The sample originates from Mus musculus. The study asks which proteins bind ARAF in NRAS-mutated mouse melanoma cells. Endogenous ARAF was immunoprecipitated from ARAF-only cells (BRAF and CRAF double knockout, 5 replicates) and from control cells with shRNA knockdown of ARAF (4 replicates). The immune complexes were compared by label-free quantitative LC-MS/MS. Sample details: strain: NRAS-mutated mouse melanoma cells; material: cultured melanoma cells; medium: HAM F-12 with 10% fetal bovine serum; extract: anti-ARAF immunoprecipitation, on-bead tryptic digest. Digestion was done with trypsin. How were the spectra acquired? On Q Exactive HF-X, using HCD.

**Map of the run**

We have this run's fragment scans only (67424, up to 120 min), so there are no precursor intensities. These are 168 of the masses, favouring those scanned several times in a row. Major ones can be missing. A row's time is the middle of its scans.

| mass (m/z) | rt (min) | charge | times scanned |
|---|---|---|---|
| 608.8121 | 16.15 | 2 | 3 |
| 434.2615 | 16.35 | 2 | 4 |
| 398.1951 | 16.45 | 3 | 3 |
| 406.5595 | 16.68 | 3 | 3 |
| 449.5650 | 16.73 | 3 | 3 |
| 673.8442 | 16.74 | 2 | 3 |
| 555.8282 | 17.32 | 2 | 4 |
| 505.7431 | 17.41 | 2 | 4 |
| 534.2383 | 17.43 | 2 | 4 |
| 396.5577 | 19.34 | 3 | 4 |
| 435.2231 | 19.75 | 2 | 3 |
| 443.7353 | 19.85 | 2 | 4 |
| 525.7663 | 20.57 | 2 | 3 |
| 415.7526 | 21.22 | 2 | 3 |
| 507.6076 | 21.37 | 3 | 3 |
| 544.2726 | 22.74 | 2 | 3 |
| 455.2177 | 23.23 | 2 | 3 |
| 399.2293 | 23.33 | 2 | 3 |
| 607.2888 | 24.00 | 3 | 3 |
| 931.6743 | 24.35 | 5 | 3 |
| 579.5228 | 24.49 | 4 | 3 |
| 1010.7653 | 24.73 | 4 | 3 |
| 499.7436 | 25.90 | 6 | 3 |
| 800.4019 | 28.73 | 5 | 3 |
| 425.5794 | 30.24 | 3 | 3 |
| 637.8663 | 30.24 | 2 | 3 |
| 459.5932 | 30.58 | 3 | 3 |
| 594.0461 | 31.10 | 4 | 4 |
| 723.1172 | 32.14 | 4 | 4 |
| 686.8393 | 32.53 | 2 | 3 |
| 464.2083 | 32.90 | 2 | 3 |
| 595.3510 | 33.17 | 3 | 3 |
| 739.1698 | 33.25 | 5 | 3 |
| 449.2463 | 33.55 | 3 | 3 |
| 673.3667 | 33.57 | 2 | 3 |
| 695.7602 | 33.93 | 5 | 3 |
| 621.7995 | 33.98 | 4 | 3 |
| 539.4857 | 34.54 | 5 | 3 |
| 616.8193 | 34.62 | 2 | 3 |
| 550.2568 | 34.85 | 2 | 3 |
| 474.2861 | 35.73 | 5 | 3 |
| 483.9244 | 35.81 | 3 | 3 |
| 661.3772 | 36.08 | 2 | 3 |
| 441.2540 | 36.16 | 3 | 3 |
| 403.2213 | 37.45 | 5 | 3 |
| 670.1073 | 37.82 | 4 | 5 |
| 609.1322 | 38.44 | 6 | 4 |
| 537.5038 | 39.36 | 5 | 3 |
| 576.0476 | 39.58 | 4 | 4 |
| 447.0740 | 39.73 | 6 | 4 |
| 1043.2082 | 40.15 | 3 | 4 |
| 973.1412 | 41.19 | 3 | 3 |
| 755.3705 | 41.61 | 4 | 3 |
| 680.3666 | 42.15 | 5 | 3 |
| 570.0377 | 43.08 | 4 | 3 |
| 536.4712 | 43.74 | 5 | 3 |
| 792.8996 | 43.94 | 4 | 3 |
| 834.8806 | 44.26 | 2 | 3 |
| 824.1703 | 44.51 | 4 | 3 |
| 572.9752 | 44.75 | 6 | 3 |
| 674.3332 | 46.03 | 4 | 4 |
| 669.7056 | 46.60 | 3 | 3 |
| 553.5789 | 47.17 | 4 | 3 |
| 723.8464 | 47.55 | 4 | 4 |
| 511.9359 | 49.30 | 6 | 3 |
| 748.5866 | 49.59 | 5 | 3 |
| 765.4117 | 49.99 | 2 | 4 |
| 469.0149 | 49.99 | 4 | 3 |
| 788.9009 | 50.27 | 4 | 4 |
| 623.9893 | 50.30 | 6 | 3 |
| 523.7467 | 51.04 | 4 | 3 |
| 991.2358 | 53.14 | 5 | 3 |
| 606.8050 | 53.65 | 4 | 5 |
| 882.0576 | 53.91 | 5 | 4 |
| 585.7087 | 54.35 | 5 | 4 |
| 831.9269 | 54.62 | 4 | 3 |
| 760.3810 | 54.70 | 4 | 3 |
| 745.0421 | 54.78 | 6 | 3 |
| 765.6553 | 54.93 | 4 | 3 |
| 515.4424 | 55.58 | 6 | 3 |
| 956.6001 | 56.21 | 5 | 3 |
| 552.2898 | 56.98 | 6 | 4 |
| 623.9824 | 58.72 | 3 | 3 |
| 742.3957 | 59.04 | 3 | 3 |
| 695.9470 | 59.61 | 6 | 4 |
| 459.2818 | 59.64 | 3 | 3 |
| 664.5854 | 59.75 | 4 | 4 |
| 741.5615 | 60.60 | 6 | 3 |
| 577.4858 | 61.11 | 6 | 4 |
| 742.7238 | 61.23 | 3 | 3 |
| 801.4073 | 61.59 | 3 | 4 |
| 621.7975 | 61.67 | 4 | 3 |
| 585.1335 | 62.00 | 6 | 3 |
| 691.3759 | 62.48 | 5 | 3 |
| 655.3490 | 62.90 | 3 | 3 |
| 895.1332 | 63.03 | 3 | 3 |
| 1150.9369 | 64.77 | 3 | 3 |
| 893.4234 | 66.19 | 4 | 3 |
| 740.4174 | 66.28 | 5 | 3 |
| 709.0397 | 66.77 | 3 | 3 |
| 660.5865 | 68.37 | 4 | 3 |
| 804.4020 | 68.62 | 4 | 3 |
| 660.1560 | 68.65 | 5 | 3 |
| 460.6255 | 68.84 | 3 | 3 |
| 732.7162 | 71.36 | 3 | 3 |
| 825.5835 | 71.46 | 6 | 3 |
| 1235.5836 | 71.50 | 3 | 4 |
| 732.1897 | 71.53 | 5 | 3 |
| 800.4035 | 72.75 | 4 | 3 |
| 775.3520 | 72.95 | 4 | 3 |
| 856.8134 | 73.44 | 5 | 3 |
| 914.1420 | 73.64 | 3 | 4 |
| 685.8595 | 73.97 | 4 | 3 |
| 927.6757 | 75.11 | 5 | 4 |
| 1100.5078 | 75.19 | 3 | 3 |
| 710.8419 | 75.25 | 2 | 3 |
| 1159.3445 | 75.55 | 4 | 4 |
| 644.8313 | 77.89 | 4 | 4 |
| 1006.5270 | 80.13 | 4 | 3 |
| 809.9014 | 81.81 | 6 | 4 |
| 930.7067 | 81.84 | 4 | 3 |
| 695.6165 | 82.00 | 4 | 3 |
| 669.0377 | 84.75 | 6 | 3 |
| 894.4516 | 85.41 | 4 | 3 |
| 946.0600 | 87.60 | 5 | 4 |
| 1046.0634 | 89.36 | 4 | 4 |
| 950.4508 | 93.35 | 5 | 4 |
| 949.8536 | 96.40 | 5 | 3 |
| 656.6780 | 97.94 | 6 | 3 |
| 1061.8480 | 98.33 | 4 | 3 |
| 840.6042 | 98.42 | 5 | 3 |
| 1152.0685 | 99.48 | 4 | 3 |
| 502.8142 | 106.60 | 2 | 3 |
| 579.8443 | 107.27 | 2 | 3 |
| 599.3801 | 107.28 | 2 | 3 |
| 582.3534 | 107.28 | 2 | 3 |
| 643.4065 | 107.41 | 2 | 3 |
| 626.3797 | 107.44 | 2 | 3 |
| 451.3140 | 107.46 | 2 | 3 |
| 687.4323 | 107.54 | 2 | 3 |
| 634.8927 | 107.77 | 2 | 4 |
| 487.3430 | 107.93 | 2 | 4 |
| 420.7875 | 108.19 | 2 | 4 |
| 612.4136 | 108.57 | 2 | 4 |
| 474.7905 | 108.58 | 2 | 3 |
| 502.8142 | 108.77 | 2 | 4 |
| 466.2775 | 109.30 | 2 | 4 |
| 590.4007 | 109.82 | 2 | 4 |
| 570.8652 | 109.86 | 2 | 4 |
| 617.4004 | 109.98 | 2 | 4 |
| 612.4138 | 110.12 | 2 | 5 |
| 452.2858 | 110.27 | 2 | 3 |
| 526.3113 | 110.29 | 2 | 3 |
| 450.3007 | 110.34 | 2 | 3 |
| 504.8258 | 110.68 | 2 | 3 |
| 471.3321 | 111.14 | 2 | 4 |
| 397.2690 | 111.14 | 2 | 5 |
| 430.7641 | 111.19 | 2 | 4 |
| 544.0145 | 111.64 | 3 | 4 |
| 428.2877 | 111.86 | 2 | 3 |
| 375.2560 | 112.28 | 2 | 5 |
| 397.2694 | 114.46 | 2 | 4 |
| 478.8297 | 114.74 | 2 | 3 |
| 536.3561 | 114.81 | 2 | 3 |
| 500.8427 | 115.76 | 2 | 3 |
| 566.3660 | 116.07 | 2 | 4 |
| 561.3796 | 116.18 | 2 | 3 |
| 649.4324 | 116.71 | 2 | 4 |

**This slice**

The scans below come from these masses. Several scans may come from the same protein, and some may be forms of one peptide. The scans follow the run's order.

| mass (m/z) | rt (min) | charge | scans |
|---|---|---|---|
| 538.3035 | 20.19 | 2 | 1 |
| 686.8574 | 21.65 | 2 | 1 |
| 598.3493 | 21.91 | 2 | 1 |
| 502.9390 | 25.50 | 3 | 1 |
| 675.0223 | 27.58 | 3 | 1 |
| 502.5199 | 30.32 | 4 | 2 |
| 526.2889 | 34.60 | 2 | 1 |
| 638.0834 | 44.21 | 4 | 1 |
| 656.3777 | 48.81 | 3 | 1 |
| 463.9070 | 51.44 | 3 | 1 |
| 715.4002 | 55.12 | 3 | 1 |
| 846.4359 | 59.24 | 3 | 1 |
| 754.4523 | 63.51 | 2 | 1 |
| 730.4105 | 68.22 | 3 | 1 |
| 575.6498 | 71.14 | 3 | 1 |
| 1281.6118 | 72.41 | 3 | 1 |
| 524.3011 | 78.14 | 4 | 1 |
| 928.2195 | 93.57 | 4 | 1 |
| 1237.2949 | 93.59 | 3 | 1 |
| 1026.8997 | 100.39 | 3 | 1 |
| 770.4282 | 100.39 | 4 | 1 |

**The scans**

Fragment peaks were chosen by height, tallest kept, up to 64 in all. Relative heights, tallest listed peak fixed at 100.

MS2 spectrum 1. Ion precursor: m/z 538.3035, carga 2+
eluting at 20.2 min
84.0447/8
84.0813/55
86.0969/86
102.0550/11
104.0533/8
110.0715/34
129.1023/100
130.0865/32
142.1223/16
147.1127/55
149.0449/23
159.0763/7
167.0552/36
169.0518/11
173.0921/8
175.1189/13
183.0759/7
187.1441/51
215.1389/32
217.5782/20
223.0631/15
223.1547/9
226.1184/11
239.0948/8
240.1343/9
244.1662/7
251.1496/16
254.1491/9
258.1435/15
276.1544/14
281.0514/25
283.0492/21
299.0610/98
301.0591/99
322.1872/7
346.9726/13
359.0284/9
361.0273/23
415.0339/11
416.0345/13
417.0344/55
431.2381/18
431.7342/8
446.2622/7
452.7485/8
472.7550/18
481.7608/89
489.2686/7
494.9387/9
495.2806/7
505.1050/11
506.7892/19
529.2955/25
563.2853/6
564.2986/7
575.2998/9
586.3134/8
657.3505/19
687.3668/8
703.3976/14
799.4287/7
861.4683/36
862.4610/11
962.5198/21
Assigned peaks:
- 84.0447: imm. E-H2O
- 84.0813: imm. K-NH3
- 86.0969: imm. L/I
- 102.0550: imm. E
- 129.1023: y1-H2O
- 130.0865: y1-NH3
- 147.1127: y1
- 187.1441: a2
- 215.1389: b2
- 244.1662: a3
- 254.1491: b3-H2O
- 258.1435: y2-H2O
- 276.1544: y2
- 431.2381: y8^2
- 446.2622: y4
- 472.7550: y9-H2O^2
- 481.7608: y9^2
- 529.2955: precursor-H2O^2
- 575.2998: y5
- 687.3668: b7
- 703.3976: y6
- 861.4683: y8
- 962.5198: y9
Suggested sequence: ITGTKEGIEK, secure
From: Vigilin (Hdlbp, Q8VDJ3)

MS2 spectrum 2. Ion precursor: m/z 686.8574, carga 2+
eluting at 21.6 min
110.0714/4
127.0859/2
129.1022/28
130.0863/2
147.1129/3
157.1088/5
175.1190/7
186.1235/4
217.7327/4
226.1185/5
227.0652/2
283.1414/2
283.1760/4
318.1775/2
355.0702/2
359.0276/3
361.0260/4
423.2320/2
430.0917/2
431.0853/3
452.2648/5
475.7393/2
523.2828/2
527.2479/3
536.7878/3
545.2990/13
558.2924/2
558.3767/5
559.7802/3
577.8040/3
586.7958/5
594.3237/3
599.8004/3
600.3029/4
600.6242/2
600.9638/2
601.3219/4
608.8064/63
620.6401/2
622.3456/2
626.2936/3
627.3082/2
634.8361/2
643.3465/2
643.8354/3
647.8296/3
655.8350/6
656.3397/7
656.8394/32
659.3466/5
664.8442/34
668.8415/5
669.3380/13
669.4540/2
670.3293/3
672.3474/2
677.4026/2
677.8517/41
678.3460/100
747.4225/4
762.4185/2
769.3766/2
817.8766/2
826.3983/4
Assigned peaks:
- 127.0859: a2
- 157.1088: y1-H2O
- 175.1190: y1
- 423.2320: y3
- 452.2648: y7^2
- 475.7393: b9^2
- 536.7878: y9-NH3^2
- 545.2990: y9^2
- 599.8004: b11^2
- 600.3029: b11^2 M+1
- 626.2936: b6
- 677.8517: precursor-H2O^2
- 678.3460: precursor-NH3^2
- 747.4225: y6
Suggested sequence: GPEGERPARFTR, probable
From: Small ribosomal subunit protein eS10 (Rps10, P63325)

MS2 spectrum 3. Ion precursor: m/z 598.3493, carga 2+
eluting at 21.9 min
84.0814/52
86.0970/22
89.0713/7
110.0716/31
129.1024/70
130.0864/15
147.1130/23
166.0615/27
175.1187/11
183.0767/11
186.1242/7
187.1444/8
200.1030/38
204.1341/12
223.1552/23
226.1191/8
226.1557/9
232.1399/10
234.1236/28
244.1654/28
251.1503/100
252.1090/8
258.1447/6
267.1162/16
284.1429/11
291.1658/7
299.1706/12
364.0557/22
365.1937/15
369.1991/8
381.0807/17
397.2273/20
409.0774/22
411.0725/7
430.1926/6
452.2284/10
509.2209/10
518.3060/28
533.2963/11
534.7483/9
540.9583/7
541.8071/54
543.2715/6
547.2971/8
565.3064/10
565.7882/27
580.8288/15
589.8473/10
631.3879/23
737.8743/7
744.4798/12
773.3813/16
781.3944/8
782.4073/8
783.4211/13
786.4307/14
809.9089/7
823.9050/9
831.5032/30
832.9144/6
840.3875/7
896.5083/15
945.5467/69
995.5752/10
Assigned peaks:
- 84.0814: imm. K-NH3
- 86.0970: imm. L/I
- 110.0716: imm. H
- 175.1187: y1
- 186.1242: KG internal
- 223.1552: a2
- 232.1399: y2
- 251.1503: b2
- 252.1090: HN internal
- 365.1937: b3
- 452.2284: b4
- 518.3060: y5
- 533.2963: y10-NH3^2
- 541.8071: y10^2
- 547.2971: b5-H2O
- 565.3064: b5
- 631.3879: y6
- 744.4798: y7
- 831.5032: y8
- 945.5467: y9
Suggested sequence: LHNSLIGTKGR, secure
From: Vigilin (Hdlbp, Q8VDJ3)

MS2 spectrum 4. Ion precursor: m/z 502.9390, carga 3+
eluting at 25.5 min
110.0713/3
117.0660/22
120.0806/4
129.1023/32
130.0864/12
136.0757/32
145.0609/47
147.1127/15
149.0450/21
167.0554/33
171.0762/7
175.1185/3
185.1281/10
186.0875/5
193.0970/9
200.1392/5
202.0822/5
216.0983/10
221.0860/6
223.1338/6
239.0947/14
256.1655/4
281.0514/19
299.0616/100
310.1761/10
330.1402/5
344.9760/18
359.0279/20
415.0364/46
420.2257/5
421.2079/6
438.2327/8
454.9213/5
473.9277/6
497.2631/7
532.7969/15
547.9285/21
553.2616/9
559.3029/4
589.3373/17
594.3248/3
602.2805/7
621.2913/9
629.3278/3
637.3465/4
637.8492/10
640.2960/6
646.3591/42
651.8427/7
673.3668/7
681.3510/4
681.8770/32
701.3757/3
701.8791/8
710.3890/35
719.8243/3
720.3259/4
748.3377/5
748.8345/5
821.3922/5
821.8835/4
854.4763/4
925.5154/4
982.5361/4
Assigned peaks:
- 117.0660: a2
- 129.1023: y1-H2O
- 130.0864: y1-NH3
- 136.0757: imm. Y
- 145.0609: b2
- 147.1127: y1
- 186.0875: AN internal
- 216.0983: b3
- 310.1761: y2
- 330.1402: b4
- 420.2257: y3-H2O
- 421.2079: y3-NH3
- 438.2327: y3
- 454.9213: y11^3
- 473.9277: y12^3
- 497.2631: precursor-NH3^3
- 532.7969: y8^2
- 553.2616: y4
- 589.3373: y9^2
- 637.8492: y10-NH3^2
- 646.3591: y10^2
- 673.3668: y11-NH3^2
- 681.3510: y5
- 681.8770: y11^2
- 701.8791: y12-NH3^2
- 710.3890: y12^2
Suggested sequence: SGANINRIKDQYK, secure
From: Vigilin (Hdlbp, Q8VDJ3)

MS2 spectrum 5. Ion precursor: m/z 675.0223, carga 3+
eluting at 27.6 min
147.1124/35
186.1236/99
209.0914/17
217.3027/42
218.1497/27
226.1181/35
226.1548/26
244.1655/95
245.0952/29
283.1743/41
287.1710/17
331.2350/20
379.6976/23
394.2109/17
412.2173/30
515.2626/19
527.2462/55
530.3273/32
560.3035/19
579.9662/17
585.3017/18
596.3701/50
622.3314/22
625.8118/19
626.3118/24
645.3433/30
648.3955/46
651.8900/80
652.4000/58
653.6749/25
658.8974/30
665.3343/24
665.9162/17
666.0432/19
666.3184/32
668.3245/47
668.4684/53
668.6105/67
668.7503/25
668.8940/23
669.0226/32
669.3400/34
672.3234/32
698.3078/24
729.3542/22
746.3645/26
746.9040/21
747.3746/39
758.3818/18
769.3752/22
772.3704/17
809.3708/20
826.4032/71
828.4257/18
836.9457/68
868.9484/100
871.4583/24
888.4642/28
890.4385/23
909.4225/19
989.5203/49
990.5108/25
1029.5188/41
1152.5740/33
Assigned peaks:
- 147.1124: y1
- 226.1548: y2-H2O
- 244.1655: y2
- 283.1743: GKP internal
- 287.1710: b3
- 379.6976: b7^2
- 530.3273: y5
- 585.3017: PM(ox)INL internal
- 622.3314: y16^3
- 625.8118: b11^2
- 626.3118: b11^2 M+1
- 669.0226: precursor-H2O^3
- 669.3400: precursor-NH3^3
- 746.9040: y13^2
- 747.3746: b13^2
- 758.3818: b7
- 826.4032: b15^2
- 836.9457: y15-CH4SO^2
- 868.9484: y15^2
- 871.4583: b8
- 888.4642: y8
- 890.4385: b16^2
- 989.5203: y9
- 1152.5740: y10
Suggested sequence: TGKPM(ox)INLYTDKDTGKPK, secure
From: TAF15 RNA polymerase II, TATA box binding protein (TBP)-associated factor (Taf15, Q8BQ46)

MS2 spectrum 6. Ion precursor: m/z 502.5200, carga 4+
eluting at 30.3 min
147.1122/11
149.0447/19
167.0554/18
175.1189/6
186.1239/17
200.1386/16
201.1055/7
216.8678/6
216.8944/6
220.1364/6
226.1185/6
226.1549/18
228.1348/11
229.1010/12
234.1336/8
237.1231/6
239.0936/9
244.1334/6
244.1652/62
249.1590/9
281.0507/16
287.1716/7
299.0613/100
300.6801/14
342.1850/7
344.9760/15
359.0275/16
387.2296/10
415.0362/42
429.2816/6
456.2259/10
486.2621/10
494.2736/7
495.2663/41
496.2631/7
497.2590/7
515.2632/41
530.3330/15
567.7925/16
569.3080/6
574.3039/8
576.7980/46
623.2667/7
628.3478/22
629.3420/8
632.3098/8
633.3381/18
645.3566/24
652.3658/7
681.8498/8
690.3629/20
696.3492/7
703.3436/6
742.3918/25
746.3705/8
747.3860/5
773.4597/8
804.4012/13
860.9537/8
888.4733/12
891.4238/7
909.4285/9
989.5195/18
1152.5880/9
Against scan 5, this peptide measures about 15.99 Da lighter. Recurring here: scan 5's b3, y1, y2, y5, y8, y9 and y10. Shifted by that mass, divided by the ion's charge: scan 5's b7 to 742.3918, y15^2 to 860.9537.
Assigned peaks:
- 147.1122: y1
- 186.1239: GK internal
- 200.1386: IN-CO internal
- 201.1055: PM-CO internal
- 226.1549: y2-H2O
- 228.1348: IN internal
- 229.1010: PM internal
- 244.1652: y2
- 287.1716: b3
- 342.1850: PMI internal
- 387.2296: y7^2
- 429.2816: y4
- 456.2259: PMIN internal
- 486.2621: y9-H2O^2
- 495.2663: y9^2
- 497.2590: b5-H2O
- 515.2632: b5
- 530.3330: y5
- 567.7925: y10-H2O^2
- 569.3080: PMINL internal
- 574.3039: y15^3
- 576.7980: y10^2
- 628.3478: b6
- 633.3381: y11^2
- 645.3566: y6
- 681.8498: b12^2
- 690.3629: y12^2
- 742.3918: b7
- 773.4597: y7
- 860.9537: y15^2
- 888.4733: y8
- 989.5195: y9
- 1152.5880: y10
Suggested sequence: TGKPMINLYTDKDTGKPK, secure
From: TAF15 RNA polymerase II, TATA box binding protein (TBP)-associated factor (Taf15, Q8BQ46)

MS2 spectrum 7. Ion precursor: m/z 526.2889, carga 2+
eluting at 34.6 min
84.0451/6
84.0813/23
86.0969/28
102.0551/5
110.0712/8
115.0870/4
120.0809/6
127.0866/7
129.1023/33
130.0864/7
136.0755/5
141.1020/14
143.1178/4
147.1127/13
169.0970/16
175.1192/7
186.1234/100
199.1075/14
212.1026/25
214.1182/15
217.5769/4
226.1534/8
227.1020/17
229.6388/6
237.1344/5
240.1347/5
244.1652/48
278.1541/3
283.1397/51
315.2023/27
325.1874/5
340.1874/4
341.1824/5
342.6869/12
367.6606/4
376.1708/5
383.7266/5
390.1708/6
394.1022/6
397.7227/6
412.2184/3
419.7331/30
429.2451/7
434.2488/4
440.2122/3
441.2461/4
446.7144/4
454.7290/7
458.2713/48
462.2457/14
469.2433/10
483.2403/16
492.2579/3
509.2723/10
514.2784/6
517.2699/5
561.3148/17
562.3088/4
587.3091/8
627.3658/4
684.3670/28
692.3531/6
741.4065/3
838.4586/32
Assigned peaks:
- 84.0813: imm. K-NH3
- 86.0969: imm. L/I
- 110.0712: imm. H
- 129.1023: y1-H2O
- 130.0864: y1-NH3
- 147.1127: y1
- 186.1234: a2
- 214.1182: b2
- 278.1541: y2
- 325.1874: PNL internal
- 419.7331: y7^2
- 462.2457: PNLH internal
- 514.2784: y4
- 561.3148: PNLHV internal
- 627.3658: y5
- 692.3531: PNLHVM internal
- 741.4065: y6
- 838.4586: y7
Suggested sequence: NVPNLHVMK, secure
From: Small ribosomal subunit protein eS10 (Rps10, P63325)

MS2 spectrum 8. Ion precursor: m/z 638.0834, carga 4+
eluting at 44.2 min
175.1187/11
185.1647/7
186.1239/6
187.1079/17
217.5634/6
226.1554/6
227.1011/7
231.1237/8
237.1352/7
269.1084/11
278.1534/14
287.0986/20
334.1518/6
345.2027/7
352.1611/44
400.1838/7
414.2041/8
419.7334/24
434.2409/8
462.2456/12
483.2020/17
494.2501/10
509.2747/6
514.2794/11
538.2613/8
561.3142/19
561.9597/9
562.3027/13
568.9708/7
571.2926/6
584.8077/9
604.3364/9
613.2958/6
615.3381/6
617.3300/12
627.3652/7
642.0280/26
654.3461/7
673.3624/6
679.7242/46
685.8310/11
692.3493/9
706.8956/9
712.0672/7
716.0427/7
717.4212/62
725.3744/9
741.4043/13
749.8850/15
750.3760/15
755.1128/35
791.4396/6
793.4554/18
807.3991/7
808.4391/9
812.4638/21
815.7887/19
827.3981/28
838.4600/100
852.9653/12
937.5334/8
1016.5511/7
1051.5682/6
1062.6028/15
Relative to scan 7, the neutral mass is about 1497.74 Da heavier. Shared peaks include that scan's y2, y4, y5, y6, y7 and y7^2.
Assigned peaks:
- 187.1079: a2
- 278.1534: y2
- 334.1518: b3-H2O
- 352.1611: b3
- 414.2041: b7-H2O^2
- 419.7334: y7^2
- 462.2456: PNLH internal
- 483.2020: b4
- 514.2794: y4
- 538.2613: b14^3
- 561.3142: PNLHV internal
- 568.9708: y15^3
- 571.2926: b15^3
- 627.3652: y5
- 654.3461: PELADK internal
- 685.8310: b12^2
- 741.4043: y6
- 749.8850: b13^2
- 827.3981: b7-H2O
- 838.4600: y7
- 852.9653: y15^2
- 937.5334: y8
- 1051.5682: y9
Suggested sequence: DVHMPKHPELADKNVPNLHVMK, secure
From: Small ribosomal subunit protein eS10 (Rps10, P63325)

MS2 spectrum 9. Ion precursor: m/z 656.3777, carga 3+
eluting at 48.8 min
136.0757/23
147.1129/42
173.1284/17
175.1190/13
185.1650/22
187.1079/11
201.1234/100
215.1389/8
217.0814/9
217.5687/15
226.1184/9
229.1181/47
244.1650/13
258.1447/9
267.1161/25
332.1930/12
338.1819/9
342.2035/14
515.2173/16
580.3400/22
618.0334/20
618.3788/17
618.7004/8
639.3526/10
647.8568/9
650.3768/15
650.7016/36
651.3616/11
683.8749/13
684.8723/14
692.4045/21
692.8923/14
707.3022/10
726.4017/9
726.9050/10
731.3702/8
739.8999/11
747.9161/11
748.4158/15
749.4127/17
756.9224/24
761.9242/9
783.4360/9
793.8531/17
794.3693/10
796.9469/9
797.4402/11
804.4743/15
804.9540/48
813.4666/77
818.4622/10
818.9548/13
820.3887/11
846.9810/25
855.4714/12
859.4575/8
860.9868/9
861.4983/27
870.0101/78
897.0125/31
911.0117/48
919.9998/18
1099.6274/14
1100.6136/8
Assigned peaks:
- 147.1129: y1
- 201.1234: a2
- 215.1389: TI internal
- 229.1181: b2
- 258.1447: y2-NH3
- 332.1930: y3
- 342.2035: b3
- 580.3400: y14^3
- 618.0334: y15^3
- 650.3768: precursor-H2O^3
- 650.7016: precursor-NH3^3
- 692.4045: y11^2
- 747.9161: y12-H2O^2
- 748.4158: y12-NH3^2
- 756.9224: y12^2
- 761.9242: b12^2
- 804.9540: y13-NH3^2
- 813.4666: y13^2
- 818.4622: b13^2
- 846.9810: b14^2
- 861.4983: y14-NH3^2
- 870.0101: y14^2
- 911.0117: b15^2
- 1099.6274: y9
Suggested sequence: DLIIEQRFHRTIIGQK, secure
From: Vigilin (Hdlbp, Q8VDJ3)

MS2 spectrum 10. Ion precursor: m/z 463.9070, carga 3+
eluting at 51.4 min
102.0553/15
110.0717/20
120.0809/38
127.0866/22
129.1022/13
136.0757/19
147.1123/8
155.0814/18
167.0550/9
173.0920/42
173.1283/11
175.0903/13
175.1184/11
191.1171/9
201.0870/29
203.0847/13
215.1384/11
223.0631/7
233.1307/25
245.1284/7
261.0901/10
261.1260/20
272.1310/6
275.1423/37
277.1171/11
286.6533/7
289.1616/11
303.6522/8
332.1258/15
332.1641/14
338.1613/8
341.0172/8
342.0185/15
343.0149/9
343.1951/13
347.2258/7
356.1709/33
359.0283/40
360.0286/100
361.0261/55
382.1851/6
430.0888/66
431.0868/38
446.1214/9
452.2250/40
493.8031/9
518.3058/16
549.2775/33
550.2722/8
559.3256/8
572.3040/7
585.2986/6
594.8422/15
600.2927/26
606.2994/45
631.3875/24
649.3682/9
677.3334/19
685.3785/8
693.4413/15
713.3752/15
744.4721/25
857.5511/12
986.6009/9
Assigned peaks:
- 110.0717: imm. H
- 120.0809: imm. F
- 136.0757: imm. Y
- 175.1184: y1
- 191.1171: a2
- 275.1423: y4^2
- 289.1616: y2
- 303.6522: y5^2
- 338.1613: b3-H2O
- 356.1709: b3
- 382.1851: FHP internal
- 452.2250: y3
- 549.2775: y4
- 600.2927: b5
- 606.2994: y5
- 677.3334: y6
- 685.3785: a6
- 713.3752: b6
Suggested sequence: AFHPFIAGPYNR, secure
From: Vigilin (Hdlbp, Q8VDJ3)
Probably mixed in: AEAMEILLSRQK [z=3] - y1 147.1123, b2 201.0870, y4 518.3058, y5 631.3875, y6 744.4721, y7 857.5511, y8 986.6009

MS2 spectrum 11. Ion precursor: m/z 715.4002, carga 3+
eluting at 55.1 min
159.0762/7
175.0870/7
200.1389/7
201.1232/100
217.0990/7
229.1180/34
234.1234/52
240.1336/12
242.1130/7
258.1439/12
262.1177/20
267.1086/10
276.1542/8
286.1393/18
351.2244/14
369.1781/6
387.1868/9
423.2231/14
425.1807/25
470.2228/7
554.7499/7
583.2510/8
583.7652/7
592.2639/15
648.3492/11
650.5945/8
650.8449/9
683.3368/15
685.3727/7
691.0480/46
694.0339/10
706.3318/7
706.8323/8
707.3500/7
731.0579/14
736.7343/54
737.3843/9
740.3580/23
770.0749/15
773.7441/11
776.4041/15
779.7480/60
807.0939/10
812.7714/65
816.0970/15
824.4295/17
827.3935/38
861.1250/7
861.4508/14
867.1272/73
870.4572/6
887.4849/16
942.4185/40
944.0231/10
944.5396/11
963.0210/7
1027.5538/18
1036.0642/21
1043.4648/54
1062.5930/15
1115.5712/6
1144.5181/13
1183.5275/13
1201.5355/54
Assigned peaks:
- 159.0762: b2
- 240.1336: b3-H2O
- 258.1439: b3
- 887.4849: y14^2
- 944.0231: y15^2
- 1062.5930: y8
Suggested sequence: ASVITQVFHVPLEERKYK, uncertain
From: Vigilin (Hdlbp, Q8VDJ3), if the peptide is right
Probably mixed in: DLGTTDSGPYFEK [z=2] - b2 229.1180, y2 276.1542, b3 286.1393, b4 387.1868, y3 423.2231, y5 683.3368, y6 740.3580, y7 827.3935, y8 942.4185, y9 1043.4648, y10 1144.5181, y11 1201.5355

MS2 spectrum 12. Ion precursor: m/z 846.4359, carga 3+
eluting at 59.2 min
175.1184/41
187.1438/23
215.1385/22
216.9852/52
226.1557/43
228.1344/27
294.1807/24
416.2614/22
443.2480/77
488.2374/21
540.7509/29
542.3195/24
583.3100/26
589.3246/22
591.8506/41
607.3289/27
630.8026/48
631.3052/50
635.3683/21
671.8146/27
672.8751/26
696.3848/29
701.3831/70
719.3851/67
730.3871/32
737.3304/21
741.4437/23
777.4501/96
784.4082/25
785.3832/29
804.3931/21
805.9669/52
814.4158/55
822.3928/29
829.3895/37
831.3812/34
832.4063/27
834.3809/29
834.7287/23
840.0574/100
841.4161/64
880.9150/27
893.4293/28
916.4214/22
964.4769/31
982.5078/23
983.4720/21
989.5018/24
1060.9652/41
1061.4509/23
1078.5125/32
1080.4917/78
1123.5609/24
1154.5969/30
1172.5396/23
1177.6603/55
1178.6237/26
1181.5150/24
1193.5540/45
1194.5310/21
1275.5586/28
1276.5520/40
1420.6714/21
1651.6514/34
Assigned peaks:
- 294.1807: y2
- 607.3289: b10-H2O^2
- 672.8751: b11^2
- 730.3871: b12^2
- 777.4501: b6
- 804.3931: y7-H2O
- 814.4158: b14-NH3^2
- 822.3928: y7
- 832.4063: y15^2
- 880.9150: y16^2
- 893.4293: y8
- 964.4769: y9
- 1078.5125: y10
- 1193.5540: y11
- 1420.6714: y13
Suggested sequence: LALRWHPDKNLDNAAEAAEQFK, probable
From: DnaJ homolog subfamily C member 21 (Dnajc21, E9Q8D0)

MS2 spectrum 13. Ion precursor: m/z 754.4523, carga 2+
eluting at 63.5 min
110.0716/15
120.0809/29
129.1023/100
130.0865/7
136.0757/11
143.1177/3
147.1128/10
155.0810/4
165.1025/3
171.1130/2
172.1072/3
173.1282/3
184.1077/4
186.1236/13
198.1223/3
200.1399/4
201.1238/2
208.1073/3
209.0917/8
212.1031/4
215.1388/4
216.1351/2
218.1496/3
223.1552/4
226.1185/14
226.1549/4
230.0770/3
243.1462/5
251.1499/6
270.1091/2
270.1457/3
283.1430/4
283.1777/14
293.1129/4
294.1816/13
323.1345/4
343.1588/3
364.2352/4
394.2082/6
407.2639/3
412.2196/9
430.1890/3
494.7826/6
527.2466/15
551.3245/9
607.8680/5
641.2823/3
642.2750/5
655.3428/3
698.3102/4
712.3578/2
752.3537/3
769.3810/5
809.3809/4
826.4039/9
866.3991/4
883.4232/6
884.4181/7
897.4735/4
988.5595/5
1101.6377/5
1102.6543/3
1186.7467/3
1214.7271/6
Assigned peaks:
- 120.0809: imm. F
- 129.1023: y1-H2O
- 130.0865: y1-NH3
- 136.0757: imm. Y
- 147.1128: y1
- 226.1185: b2-NH3
- 243.1462: b2
- 294.1816: y2
- 407.2639: y3
- 494.7826: b8^2
- 551.3245: b9^2
- 607.8680: b10^2
- 988.5595: b8
- 1101.6377: b9
- 1214.7271: b10
Suggested sequence: KNRIAIYELLFK, probable
From: Small ribosomal subunit protein eS10 (Rps10, P63325)

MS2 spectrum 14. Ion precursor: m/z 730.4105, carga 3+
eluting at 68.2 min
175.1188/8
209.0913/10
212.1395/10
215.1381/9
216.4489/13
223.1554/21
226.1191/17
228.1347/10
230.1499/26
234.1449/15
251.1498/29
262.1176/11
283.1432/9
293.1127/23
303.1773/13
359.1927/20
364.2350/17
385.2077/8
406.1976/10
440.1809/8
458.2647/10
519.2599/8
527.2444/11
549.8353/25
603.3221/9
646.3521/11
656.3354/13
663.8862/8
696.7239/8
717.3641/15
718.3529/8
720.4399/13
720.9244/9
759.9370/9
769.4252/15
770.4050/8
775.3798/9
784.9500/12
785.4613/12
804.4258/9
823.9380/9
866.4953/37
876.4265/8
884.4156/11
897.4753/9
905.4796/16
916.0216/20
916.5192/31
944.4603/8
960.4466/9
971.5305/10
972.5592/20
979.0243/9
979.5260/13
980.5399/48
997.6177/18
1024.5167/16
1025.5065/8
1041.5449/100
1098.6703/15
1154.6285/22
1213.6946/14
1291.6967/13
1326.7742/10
Assigned peaks:
- 212.1395: b2-H2O
- 230.1499: b2
- 234.1449: y2
- 359.1927: b3
- 406.1976: YEL internal
- 458.2647: b4
- 549.8353: y10^2
- 603.3221: b5-H2O
- 663.8862: y12^2
- 696.7239: y18^3
- 720.4399: y13^2
- 784.9500: y14^2
- 866.4953: y15^2
- 916.0216: y16^2
- 916.5192: y16^2 M+1
- 971.5305: y17-H2O^2
- 980.5399: y17^2
- 997.6177: y9
- 1098.6703: y10
- 1213.6946: y11
- 1326.7742: y12
Suggested sequence: TKEVYELLDTPGRVLLQSK, secure
From: Bifunctional phosphoribosylaminoimidazole carboxylase/phosphoribosylaminoimidazole succinocarboxamide synthetase (Paics, Q9DCL9)

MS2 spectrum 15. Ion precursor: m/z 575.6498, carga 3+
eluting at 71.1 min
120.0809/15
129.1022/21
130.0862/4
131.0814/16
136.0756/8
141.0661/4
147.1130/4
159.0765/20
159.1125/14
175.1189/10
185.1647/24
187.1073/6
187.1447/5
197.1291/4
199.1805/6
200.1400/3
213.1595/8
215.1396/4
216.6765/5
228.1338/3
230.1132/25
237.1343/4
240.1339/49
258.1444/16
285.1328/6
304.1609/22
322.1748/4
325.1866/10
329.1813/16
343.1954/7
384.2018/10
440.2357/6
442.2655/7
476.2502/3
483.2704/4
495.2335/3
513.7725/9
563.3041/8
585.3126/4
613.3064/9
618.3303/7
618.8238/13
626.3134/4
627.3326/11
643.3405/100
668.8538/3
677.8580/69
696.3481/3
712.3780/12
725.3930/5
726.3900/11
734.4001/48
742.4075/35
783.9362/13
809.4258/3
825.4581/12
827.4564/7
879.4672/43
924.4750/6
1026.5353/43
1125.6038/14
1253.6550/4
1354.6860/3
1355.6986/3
Assigned peaks:
- 120.0809: imm. F
- 131.0814: a2
- 141.0661: b2-H2O
- 159.0765: b2
- 159.1125: SV-CO internal
- 175.1189: y1
- 185.1647: VI-CO internal
- 187.1073: SV internal
- 187.1447: IT-CO internal
- 197.1291: VP internal
- 200.1400: QV-CO internal
- 213.1595: VI internal
- 215.1396: IT internal
- 228.1338: QV internal
- 230.1132: TQ internal
- 237.1343: HV internal
- 240.1339: b3-H2O
- 258.1444: b3
- 285.1328: FH internal
- 304.1609: y2
- 322.1748: y5^2
- 325.1866: ITQ-H2O internal
- 329.1813: TQV internal
- 343.1954: ITQ internal
- 384.2018: VFH internal
- 440.2357: y7^2
- 442.2655: VITQ internal
- 476.2502: TQVF internal
- 483.2704: VFHV internal
- 513.7725: y8^2
- 563.3041: y9^2
- 618.3303: y10-H2O^2
- 618.8238: y10-NH3^2
- 626.3134: y5-NH3
- 627.3326: y10^2
- 643.3405: y5
- 668.8538: y11-H2O^2
- 677.8580: y11^2
- 734.4001: y12^2
- 742.4075: y6
- 783.9362: y13^2
- 827.4564: y14^2
- 879.4672: y7
- 1026.5353: y8
- 1125.6038: y9
- 1253.6550: y10
Suggested sequence: ASVITQVFHVPLEER, secure
From: Vigilin (Hdlbp, Q8VDJ3)

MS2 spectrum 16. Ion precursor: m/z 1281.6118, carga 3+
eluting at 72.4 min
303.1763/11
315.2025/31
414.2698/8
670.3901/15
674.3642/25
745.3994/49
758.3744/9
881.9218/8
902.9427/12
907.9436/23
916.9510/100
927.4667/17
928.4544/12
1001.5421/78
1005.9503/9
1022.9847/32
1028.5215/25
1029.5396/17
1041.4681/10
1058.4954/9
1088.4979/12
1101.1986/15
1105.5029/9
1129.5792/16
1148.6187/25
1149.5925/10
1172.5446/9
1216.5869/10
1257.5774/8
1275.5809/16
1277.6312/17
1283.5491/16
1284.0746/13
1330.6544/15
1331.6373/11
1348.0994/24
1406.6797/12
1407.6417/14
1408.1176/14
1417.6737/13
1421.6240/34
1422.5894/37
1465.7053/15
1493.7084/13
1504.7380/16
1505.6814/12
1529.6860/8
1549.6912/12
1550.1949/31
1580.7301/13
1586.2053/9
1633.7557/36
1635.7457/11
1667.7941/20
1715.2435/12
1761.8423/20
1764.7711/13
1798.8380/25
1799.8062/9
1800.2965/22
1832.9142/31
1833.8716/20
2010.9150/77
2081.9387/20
Assigned peaks:
- 315.2025: y3
- 414.2698: y4
- 670.3901: y7
- 674.3642: b6
- 745.3994: b7
- 907.9436: b17-H2O^2
- 916.9510: b17^2
- 1001.5421: y10
- 1005.9503: y19^2
- 1022.9847: b19^2
- 1028.5215: b9
- 1041.4681: y20^2
- 1088.4979: b20^2
- 1129.5792: b10
- 1148.6187: y11
- 1216.5869: b11
- 1275.5809: precursor-H2O^3
- 1277.6312: y12
- 1330.6544: b12
- 1348.0994: b25^2
- 1406.6797: y13
- 1408.1176: y27^2
- 1417.6737: b13
- 1421.6240: b26^2
- 1493.7084: y14
- 1504.7380: b14
- 1549.6912: y29^2
- 1550.1949: y29^2 M+1
- 1580.7301: y15
- 1633.7557: b15
- 1667.7941: y16
- 1715.2435: b32^2
- 1761.8423: b16
- 1764.7711: b33^2
- 1798.8380: y17
- 1800.2965: b34^2
- 1832.9142: b17
- 2010.9150: y19
- 2081.9387: y20
Suggested sequence: GFVVRDAPWTSNSSEKAPDMSSSEEFPSFGAQVAPK, probable
From: Vigilin (Hdlbp, Q8VDJ3)

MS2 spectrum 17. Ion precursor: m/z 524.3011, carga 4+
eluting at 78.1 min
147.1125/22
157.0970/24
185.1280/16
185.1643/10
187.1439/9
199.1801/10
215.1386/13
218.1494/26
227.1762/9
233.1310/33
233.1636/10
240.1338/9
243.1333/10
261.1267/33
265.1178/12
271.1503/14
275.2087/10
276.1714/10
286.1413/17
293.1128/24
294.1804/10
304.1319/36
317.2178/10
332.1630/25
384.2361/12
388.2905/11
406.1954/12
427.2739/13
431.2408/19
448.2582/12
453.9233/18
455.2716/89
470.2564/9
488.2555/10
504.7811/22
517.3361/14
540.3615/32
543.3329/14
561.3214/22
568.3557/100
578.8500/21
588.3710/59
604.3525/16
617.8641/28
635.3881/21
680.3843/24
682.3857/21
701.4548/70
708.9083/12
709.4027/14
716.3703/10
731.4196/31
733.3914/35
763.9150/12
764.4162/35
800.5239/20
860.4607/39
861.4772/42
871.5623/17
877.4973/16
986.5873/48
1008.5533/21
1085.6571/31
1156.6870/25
Assigned peaks:
- 147.1125: y1
- 157.0970: GV internal
- 185.1280: IA internal
- 199.1801: LL-CO internal
- 215.1386: EL-CO internal
- 218.1494: y2
- 227.1762: LL internal
- 243.1333: EL internal
- 265.1178: YE-CO internal
- 271.1503: b2
- 276.1714: b5-NH3^2
- 286.1413: EGV internal
- 293.1128: YE internal
- 317.2178: y3
- 384.2361: b3
- 406.1954: IYE internal
- 427.2739: a4
- 448.2582: y4
- 455.2716: b4
- 504.7811: y9^2
- 540.3615: a5
- 561.3214: y10^2
- 568.3557: b5
- 604.3525: y6
- 617.8641: y11^2
- 682.3857: y12^2
- 716.3703: y7-NH3
- 731.4196: b6
- 733.3914: y7
- 763.9150: y13^2
- 860.4607: b7
- 861.4772: y8
- 1008.5533: y9
Suggested sequence: NRIAIYELLFKEGVMVAK, secure
From: Small ribosomal subunit protein eS10 (Rps10, P63325)

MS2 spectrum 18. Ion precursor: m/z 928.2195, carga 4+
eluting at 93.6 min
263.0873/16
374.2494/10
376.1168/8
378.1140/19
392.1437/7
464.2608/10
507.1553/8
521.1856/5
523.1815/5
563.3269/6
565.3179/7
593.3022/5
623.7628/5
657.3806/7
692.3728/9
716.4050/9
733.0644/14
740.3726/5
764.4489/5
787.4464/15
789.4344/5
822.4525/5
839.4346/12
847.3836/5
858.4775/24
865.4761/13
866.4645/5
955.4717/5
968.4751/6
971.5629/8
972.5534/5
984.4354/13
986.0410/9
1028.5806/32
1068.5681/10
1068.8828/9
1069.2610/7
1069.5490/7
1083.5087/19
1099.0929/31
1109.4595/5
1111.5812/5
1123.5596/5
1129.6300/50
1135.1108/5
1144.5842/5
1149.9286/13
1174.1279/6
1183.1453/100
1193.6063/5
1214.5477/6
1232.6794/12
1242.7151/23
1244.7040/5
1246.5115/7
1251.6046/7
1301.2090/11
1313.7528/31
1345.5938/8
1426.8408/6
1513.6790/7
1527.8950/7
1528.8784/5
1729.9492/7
Assigned peaks:
- 263.0873: b2
- 374.2494: y3
- 376.1168: MDE internal
- 378.1140: b3
- 392.1437: DEF internal
- 464.2608: VNIH internal
- 507.1553: b4
- 521.1856: DEFE internal
- 523.1815: MDEF internal
- 565.3179: y11^2
- 623.7628: b10^2
- 657.3806: y13^2
- 716.4050: y6
- 733.0644: y21^3
- 764.4489: y15^2
- 787.4464: y7
- 858.4775: y8
- 865.4761: y17^2
- 971.5629: y9
- 986.0410: y19^2
- 1028.5806: y10
- 1068.5681: y30^3
- 1099.0929: y21^2
- 1109.4595: b9
- 1111.5812: y31^3
- 1129.6300: y11
- 1149.9286: y32^3
- 1174.1279: y23-H2O^2
- 1183.1453: y23^2
- 1193.6063: y33^3
- 1232.6794: y24^2
- 1242.7151: y12
- 1246.5115: b10
- 1301.2090: y25^2
- 1313.7528: y13
- 1345.5938: b11
- 1426.8408: y14
- 1513.6790: b13
- 1527.8950: y15
- 1729.9492: y17
Suggested sequence: MMDEFEVNIHVPAPELQSDTIAITGLAANLDRAK, secure
From: Vigilin (Hdlbp, Q8VDJ3)

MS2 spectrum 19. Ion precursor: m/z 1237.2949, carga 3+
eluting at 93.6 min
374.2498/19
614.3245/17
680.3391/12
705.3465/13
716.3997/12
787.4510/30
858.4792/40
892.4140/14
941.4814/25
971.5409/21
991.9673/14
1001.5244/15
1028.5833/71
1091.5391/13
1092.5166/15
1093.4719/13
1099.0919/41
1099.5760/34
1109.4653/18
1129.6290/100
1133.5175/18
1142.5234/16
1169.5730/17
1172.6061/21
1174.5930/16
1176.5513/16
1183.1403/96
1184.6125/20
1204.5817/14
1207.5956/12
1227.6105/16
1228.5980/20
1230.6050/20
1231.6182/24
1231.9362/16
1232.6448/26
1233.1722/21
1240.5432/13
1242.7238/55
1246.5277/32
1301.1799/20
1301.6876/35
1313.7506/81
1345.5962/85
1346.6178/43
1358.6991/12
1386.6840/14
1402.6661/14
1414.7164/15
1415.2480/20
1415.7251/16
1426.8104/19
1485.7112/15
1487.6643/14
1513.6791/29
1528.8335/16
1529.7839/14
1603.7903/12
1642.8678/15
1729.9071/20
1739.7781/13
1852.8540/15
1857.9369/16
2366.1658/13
The same neutral mass as scan 18, in a different charge state and at about the same time. Shared peaks include scan 18's y7, y8, y10, y11, y12, y13, y21^2 and y23^2.
Assigned peaks:
- 374.2498: y3
- 716.3997: y6
- 787.4510: y7
- 858.4792: y8
- 1028.5833: y10
- 1099.0919: y21^2
- 1109.4653: b9
- 1129.6290: y11
- 1133.5175: b20-H2O^2
- 1142.5234: b20^2
- 1183.1403: y23^2
- 1231.6182: precursor-NH3^3
- 1242.7238: y12
- 1246.5277: b10
- 1301.1799: y25^2
- 1301.6876: y25^2 M+1
- 1313.7506: y13
- 1345.5962: b11
- 1513.6791: b13
- 1528.8335: y29^2
- 1739.7781: b15
- 1852.8540: b16
Suggested sequence: MMDEFEVNIHVPAPELQSDTIAITGLAANLDRAK, probable
From: Vigilin (Hdlbp, Q8VDJ3)

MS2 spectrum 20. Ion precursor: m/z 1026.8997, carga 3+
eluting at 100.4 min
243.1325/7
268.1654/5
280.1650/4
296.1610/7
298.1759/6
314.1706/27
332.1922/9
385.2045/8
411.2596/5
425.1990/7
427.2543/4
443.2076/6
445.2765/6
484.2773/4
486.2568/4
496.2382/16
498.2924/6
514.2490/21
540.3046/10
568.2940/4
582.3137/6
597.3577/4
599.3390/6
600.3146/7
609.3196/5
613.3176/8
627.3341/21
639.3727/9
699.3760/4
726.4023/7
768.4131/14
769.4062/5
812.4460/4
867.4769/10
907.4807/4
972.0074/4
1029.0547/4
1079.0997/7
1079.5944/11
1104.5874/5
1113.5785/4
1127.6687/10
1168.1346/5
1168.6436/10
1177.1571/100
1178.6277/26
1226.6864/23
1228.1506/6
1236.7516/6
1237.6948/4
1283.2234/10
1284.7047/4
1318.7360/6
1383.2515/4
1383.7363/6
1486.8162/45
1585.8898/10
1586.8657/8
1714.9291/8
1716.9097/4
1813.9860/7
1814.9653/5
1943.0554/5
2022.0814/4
Assigned peaks:
- 243.1325: LE internal
- 280.1650: PVT-H2O internal
- 296.1610: b3-H2O
- 298.1759: PVT internal
- 314.1706: b3
- 332.1922: y3
- 385.2045: ALEA internal
- 411.2596: PVTI internal
- 425.1990: b4-H2O
- 427.2543: LEAL internal
- 443.2076: b4
- 445.2765: y4
- 486.2568: a5
- 496.2382: b5-H2O
- 514.2490: b5
- 540.3046: PVTIE internal
- 599.3390: a6
- 609.3196: b6-H2O
- 627.3341: b6
- 639.3727: PVTIEV internal
- 726.4023: b7
- 972.0074: y16^2
- 1079.0997: y18^2
- 1079.5944: y18^2 M+1
- 1127.6687: y9
- 1168.1346: y20-H2O^2
- 1168.6436: y20-NH3^2
- 1177.1571: y20^2
- 1226.6864: y21^2
- 1283.2234: y22^2
- 1318.7360: y23^2
- 1383.2515: y24^2
- 1486.8162: y12
- 1585.8898: y13
- 1714.9291: y14
- 1813.9860: y15
- 1943.0554: y16
Suggested sequence: EALEALVPVTIEVEVPFDLHRYIIGQK, secure
From: Vigilin (Hdlbp, Q8VDJ3)

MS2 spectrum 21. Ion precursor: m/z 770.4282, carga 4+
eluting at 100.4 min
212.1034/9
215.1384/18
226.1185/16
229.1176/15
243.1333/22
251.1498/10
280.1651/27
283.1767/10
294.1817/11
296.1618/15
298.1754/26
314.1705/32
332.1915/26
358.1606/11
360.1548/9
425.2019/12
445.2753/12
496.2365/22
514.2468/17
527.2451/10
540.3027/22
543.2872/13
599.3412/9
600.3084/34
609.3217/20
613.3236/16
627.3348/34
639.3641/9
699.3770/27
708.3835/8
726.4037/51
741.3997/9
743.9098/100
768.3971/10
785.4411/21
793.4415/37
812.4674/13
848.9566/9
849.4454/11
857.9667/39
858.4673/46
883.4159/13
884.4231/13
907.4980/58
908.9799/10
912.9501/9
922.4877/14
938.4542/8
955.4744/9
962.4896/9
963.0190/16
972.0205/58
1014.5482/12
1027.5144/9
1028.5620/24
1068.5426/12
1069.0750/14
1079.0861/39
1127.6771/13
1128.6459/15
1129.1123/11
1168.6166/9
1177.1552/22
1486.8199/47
The same neutral mass as scan 20, at another charge and at about the same time. Recurring here: scan 20's b7, y3, y4, y9, y12, y16^2, y18^2 and y20^2.
Assigned peaks:
- 215.1384: TI internal
- 229.1176: EV internal
- 243.1333: LE internal
- 251.1498: LH internal
- 280.1651: PVT-H2O internal
- 296.1618: b3-H2O
- 298.1754: PVT internal
- 314.1705: b3
- 332.1915: y3
- 358.1606: EVE internal
- 360.1548: PFD internal
- 425.2019: b4-H2O
- 445.2753: y4
- 496.2365: b5-H2O
- 514.2468: b5
- 540.3027: PVTIE internal
- 599.3412: a6
- 609.3217: b6-H2O
- 627.3348: b6
- 708.3835: b7-H2O
- 726.4037: b7
- 743.9098: y12^2
- 793.4415: y13^2
- 848.9566: y14-H2O^2
- 849.4454: y14-NH3^2
- 857.9667: y14^2
- 858.4673: y14^2 M+1
- 907.4980: y15^2
- 963.0190: y16-H2O^2
- 972.0205: y16^2
- 1028.5620: y17^2
- 1079.0861: y18^2
- 1127.6771: y9
- 1177.1552: y20^2
- 1486.8199: y12
Suggested sequence: EALEALVPVTIEVEVPFDLHRYIIGQK, secure
From: Vigilin (Hdlbp, Q8VDJ3)

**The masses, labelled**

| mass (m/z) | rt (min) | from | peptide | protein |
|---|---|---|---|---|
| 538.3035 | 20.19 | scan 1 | ITGTKEGIEK | Hdlbp |
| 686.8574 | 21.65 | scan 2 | GPEGERPARFTR | Rps10 |
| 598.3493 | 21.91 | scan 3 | LHNSLIGTKGR | Hdlbp |
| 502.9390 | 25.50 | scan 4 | SGANINRIKDQYK | Hdlbp |
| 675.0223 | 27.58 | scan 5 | TGKPM(ox)INLYTDKDTGKPK | Taf15 |
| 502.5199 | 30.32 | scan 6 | TGKPMINLYTDKDTGKPK | Taf15 |
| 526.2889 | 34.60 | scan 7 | NVPNLHVMK | Rps10 |
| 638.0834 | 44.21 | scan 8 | DVHMPKHPELADKNVPNLHVMK | Rps10 |
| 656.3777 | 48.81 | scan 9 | DLIIEQRFHRTIIGQK | Hdlbp |
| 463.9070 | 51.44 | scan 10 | AFHPFIAGPYNR | Hdlbp |
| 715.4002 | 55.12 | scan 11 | ASVITQVFHVPLEERKYK (uncertain) | Hdlbp, if the peptide is right |
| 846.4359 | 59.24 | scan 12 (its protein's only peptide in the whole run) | LALRWHPDKNLDNAAEAAEQFK | Dnajc21 (rests on one peptide) |
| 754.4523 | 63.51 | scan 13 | KNRIAIYELLFK | Rps10 |
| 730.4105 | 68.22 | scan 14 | TKEVYELLDTPGRVLLQSK | Paics |
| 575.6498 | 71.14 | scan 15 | ASVITQVFHVPLEER | Hdlbp |
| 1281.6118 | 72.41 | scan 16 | GFVVRDAPWTSNSSEKAPDMSSSEEFPSFGAQVAPK | Hdlbp |
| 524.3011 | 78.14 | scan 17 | NRIAIYELLFKEGVMVAK | Rps10 |
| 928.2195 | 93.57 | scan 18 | MMDEFEVNIHVPAPELQSDTIAITGLAANLDRAK | Hdlbp |
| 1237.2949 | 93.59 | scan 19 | MMDEFEVNIHVPAPELQSDTIAITGLAANLDRAK | Hdlbp |
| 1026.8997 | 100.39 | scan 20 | EALEALVPVTIEVEVPFDLHRYIIGQK | Hdlbp |
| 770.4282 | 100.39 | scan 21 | EALEALVPVTIEVEVPFDLHRYIIGQK | Hdlbp |

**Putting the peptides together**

- Scans 1, 3, 4, 9, 10, 15, 16, 18, 19, 20 and 21: 9 peptides of Vigilin (Hdlbp, Q8VDJ3). These scans cover residues 73-87, 198-207, 232-243, 454-466, 511-526, 664-674, 965-991, 998-1031 and 1225-1260 of its 1268 residues. Scan 11 may belong here too.
- Scans 2, 7, 8, 13 and 17: 5 peptides of Small ribosomal subunit protein eS10 (Rps10, P63325). These scans cover residues 6-24, 26-47 and 108-119 of its 165 residues.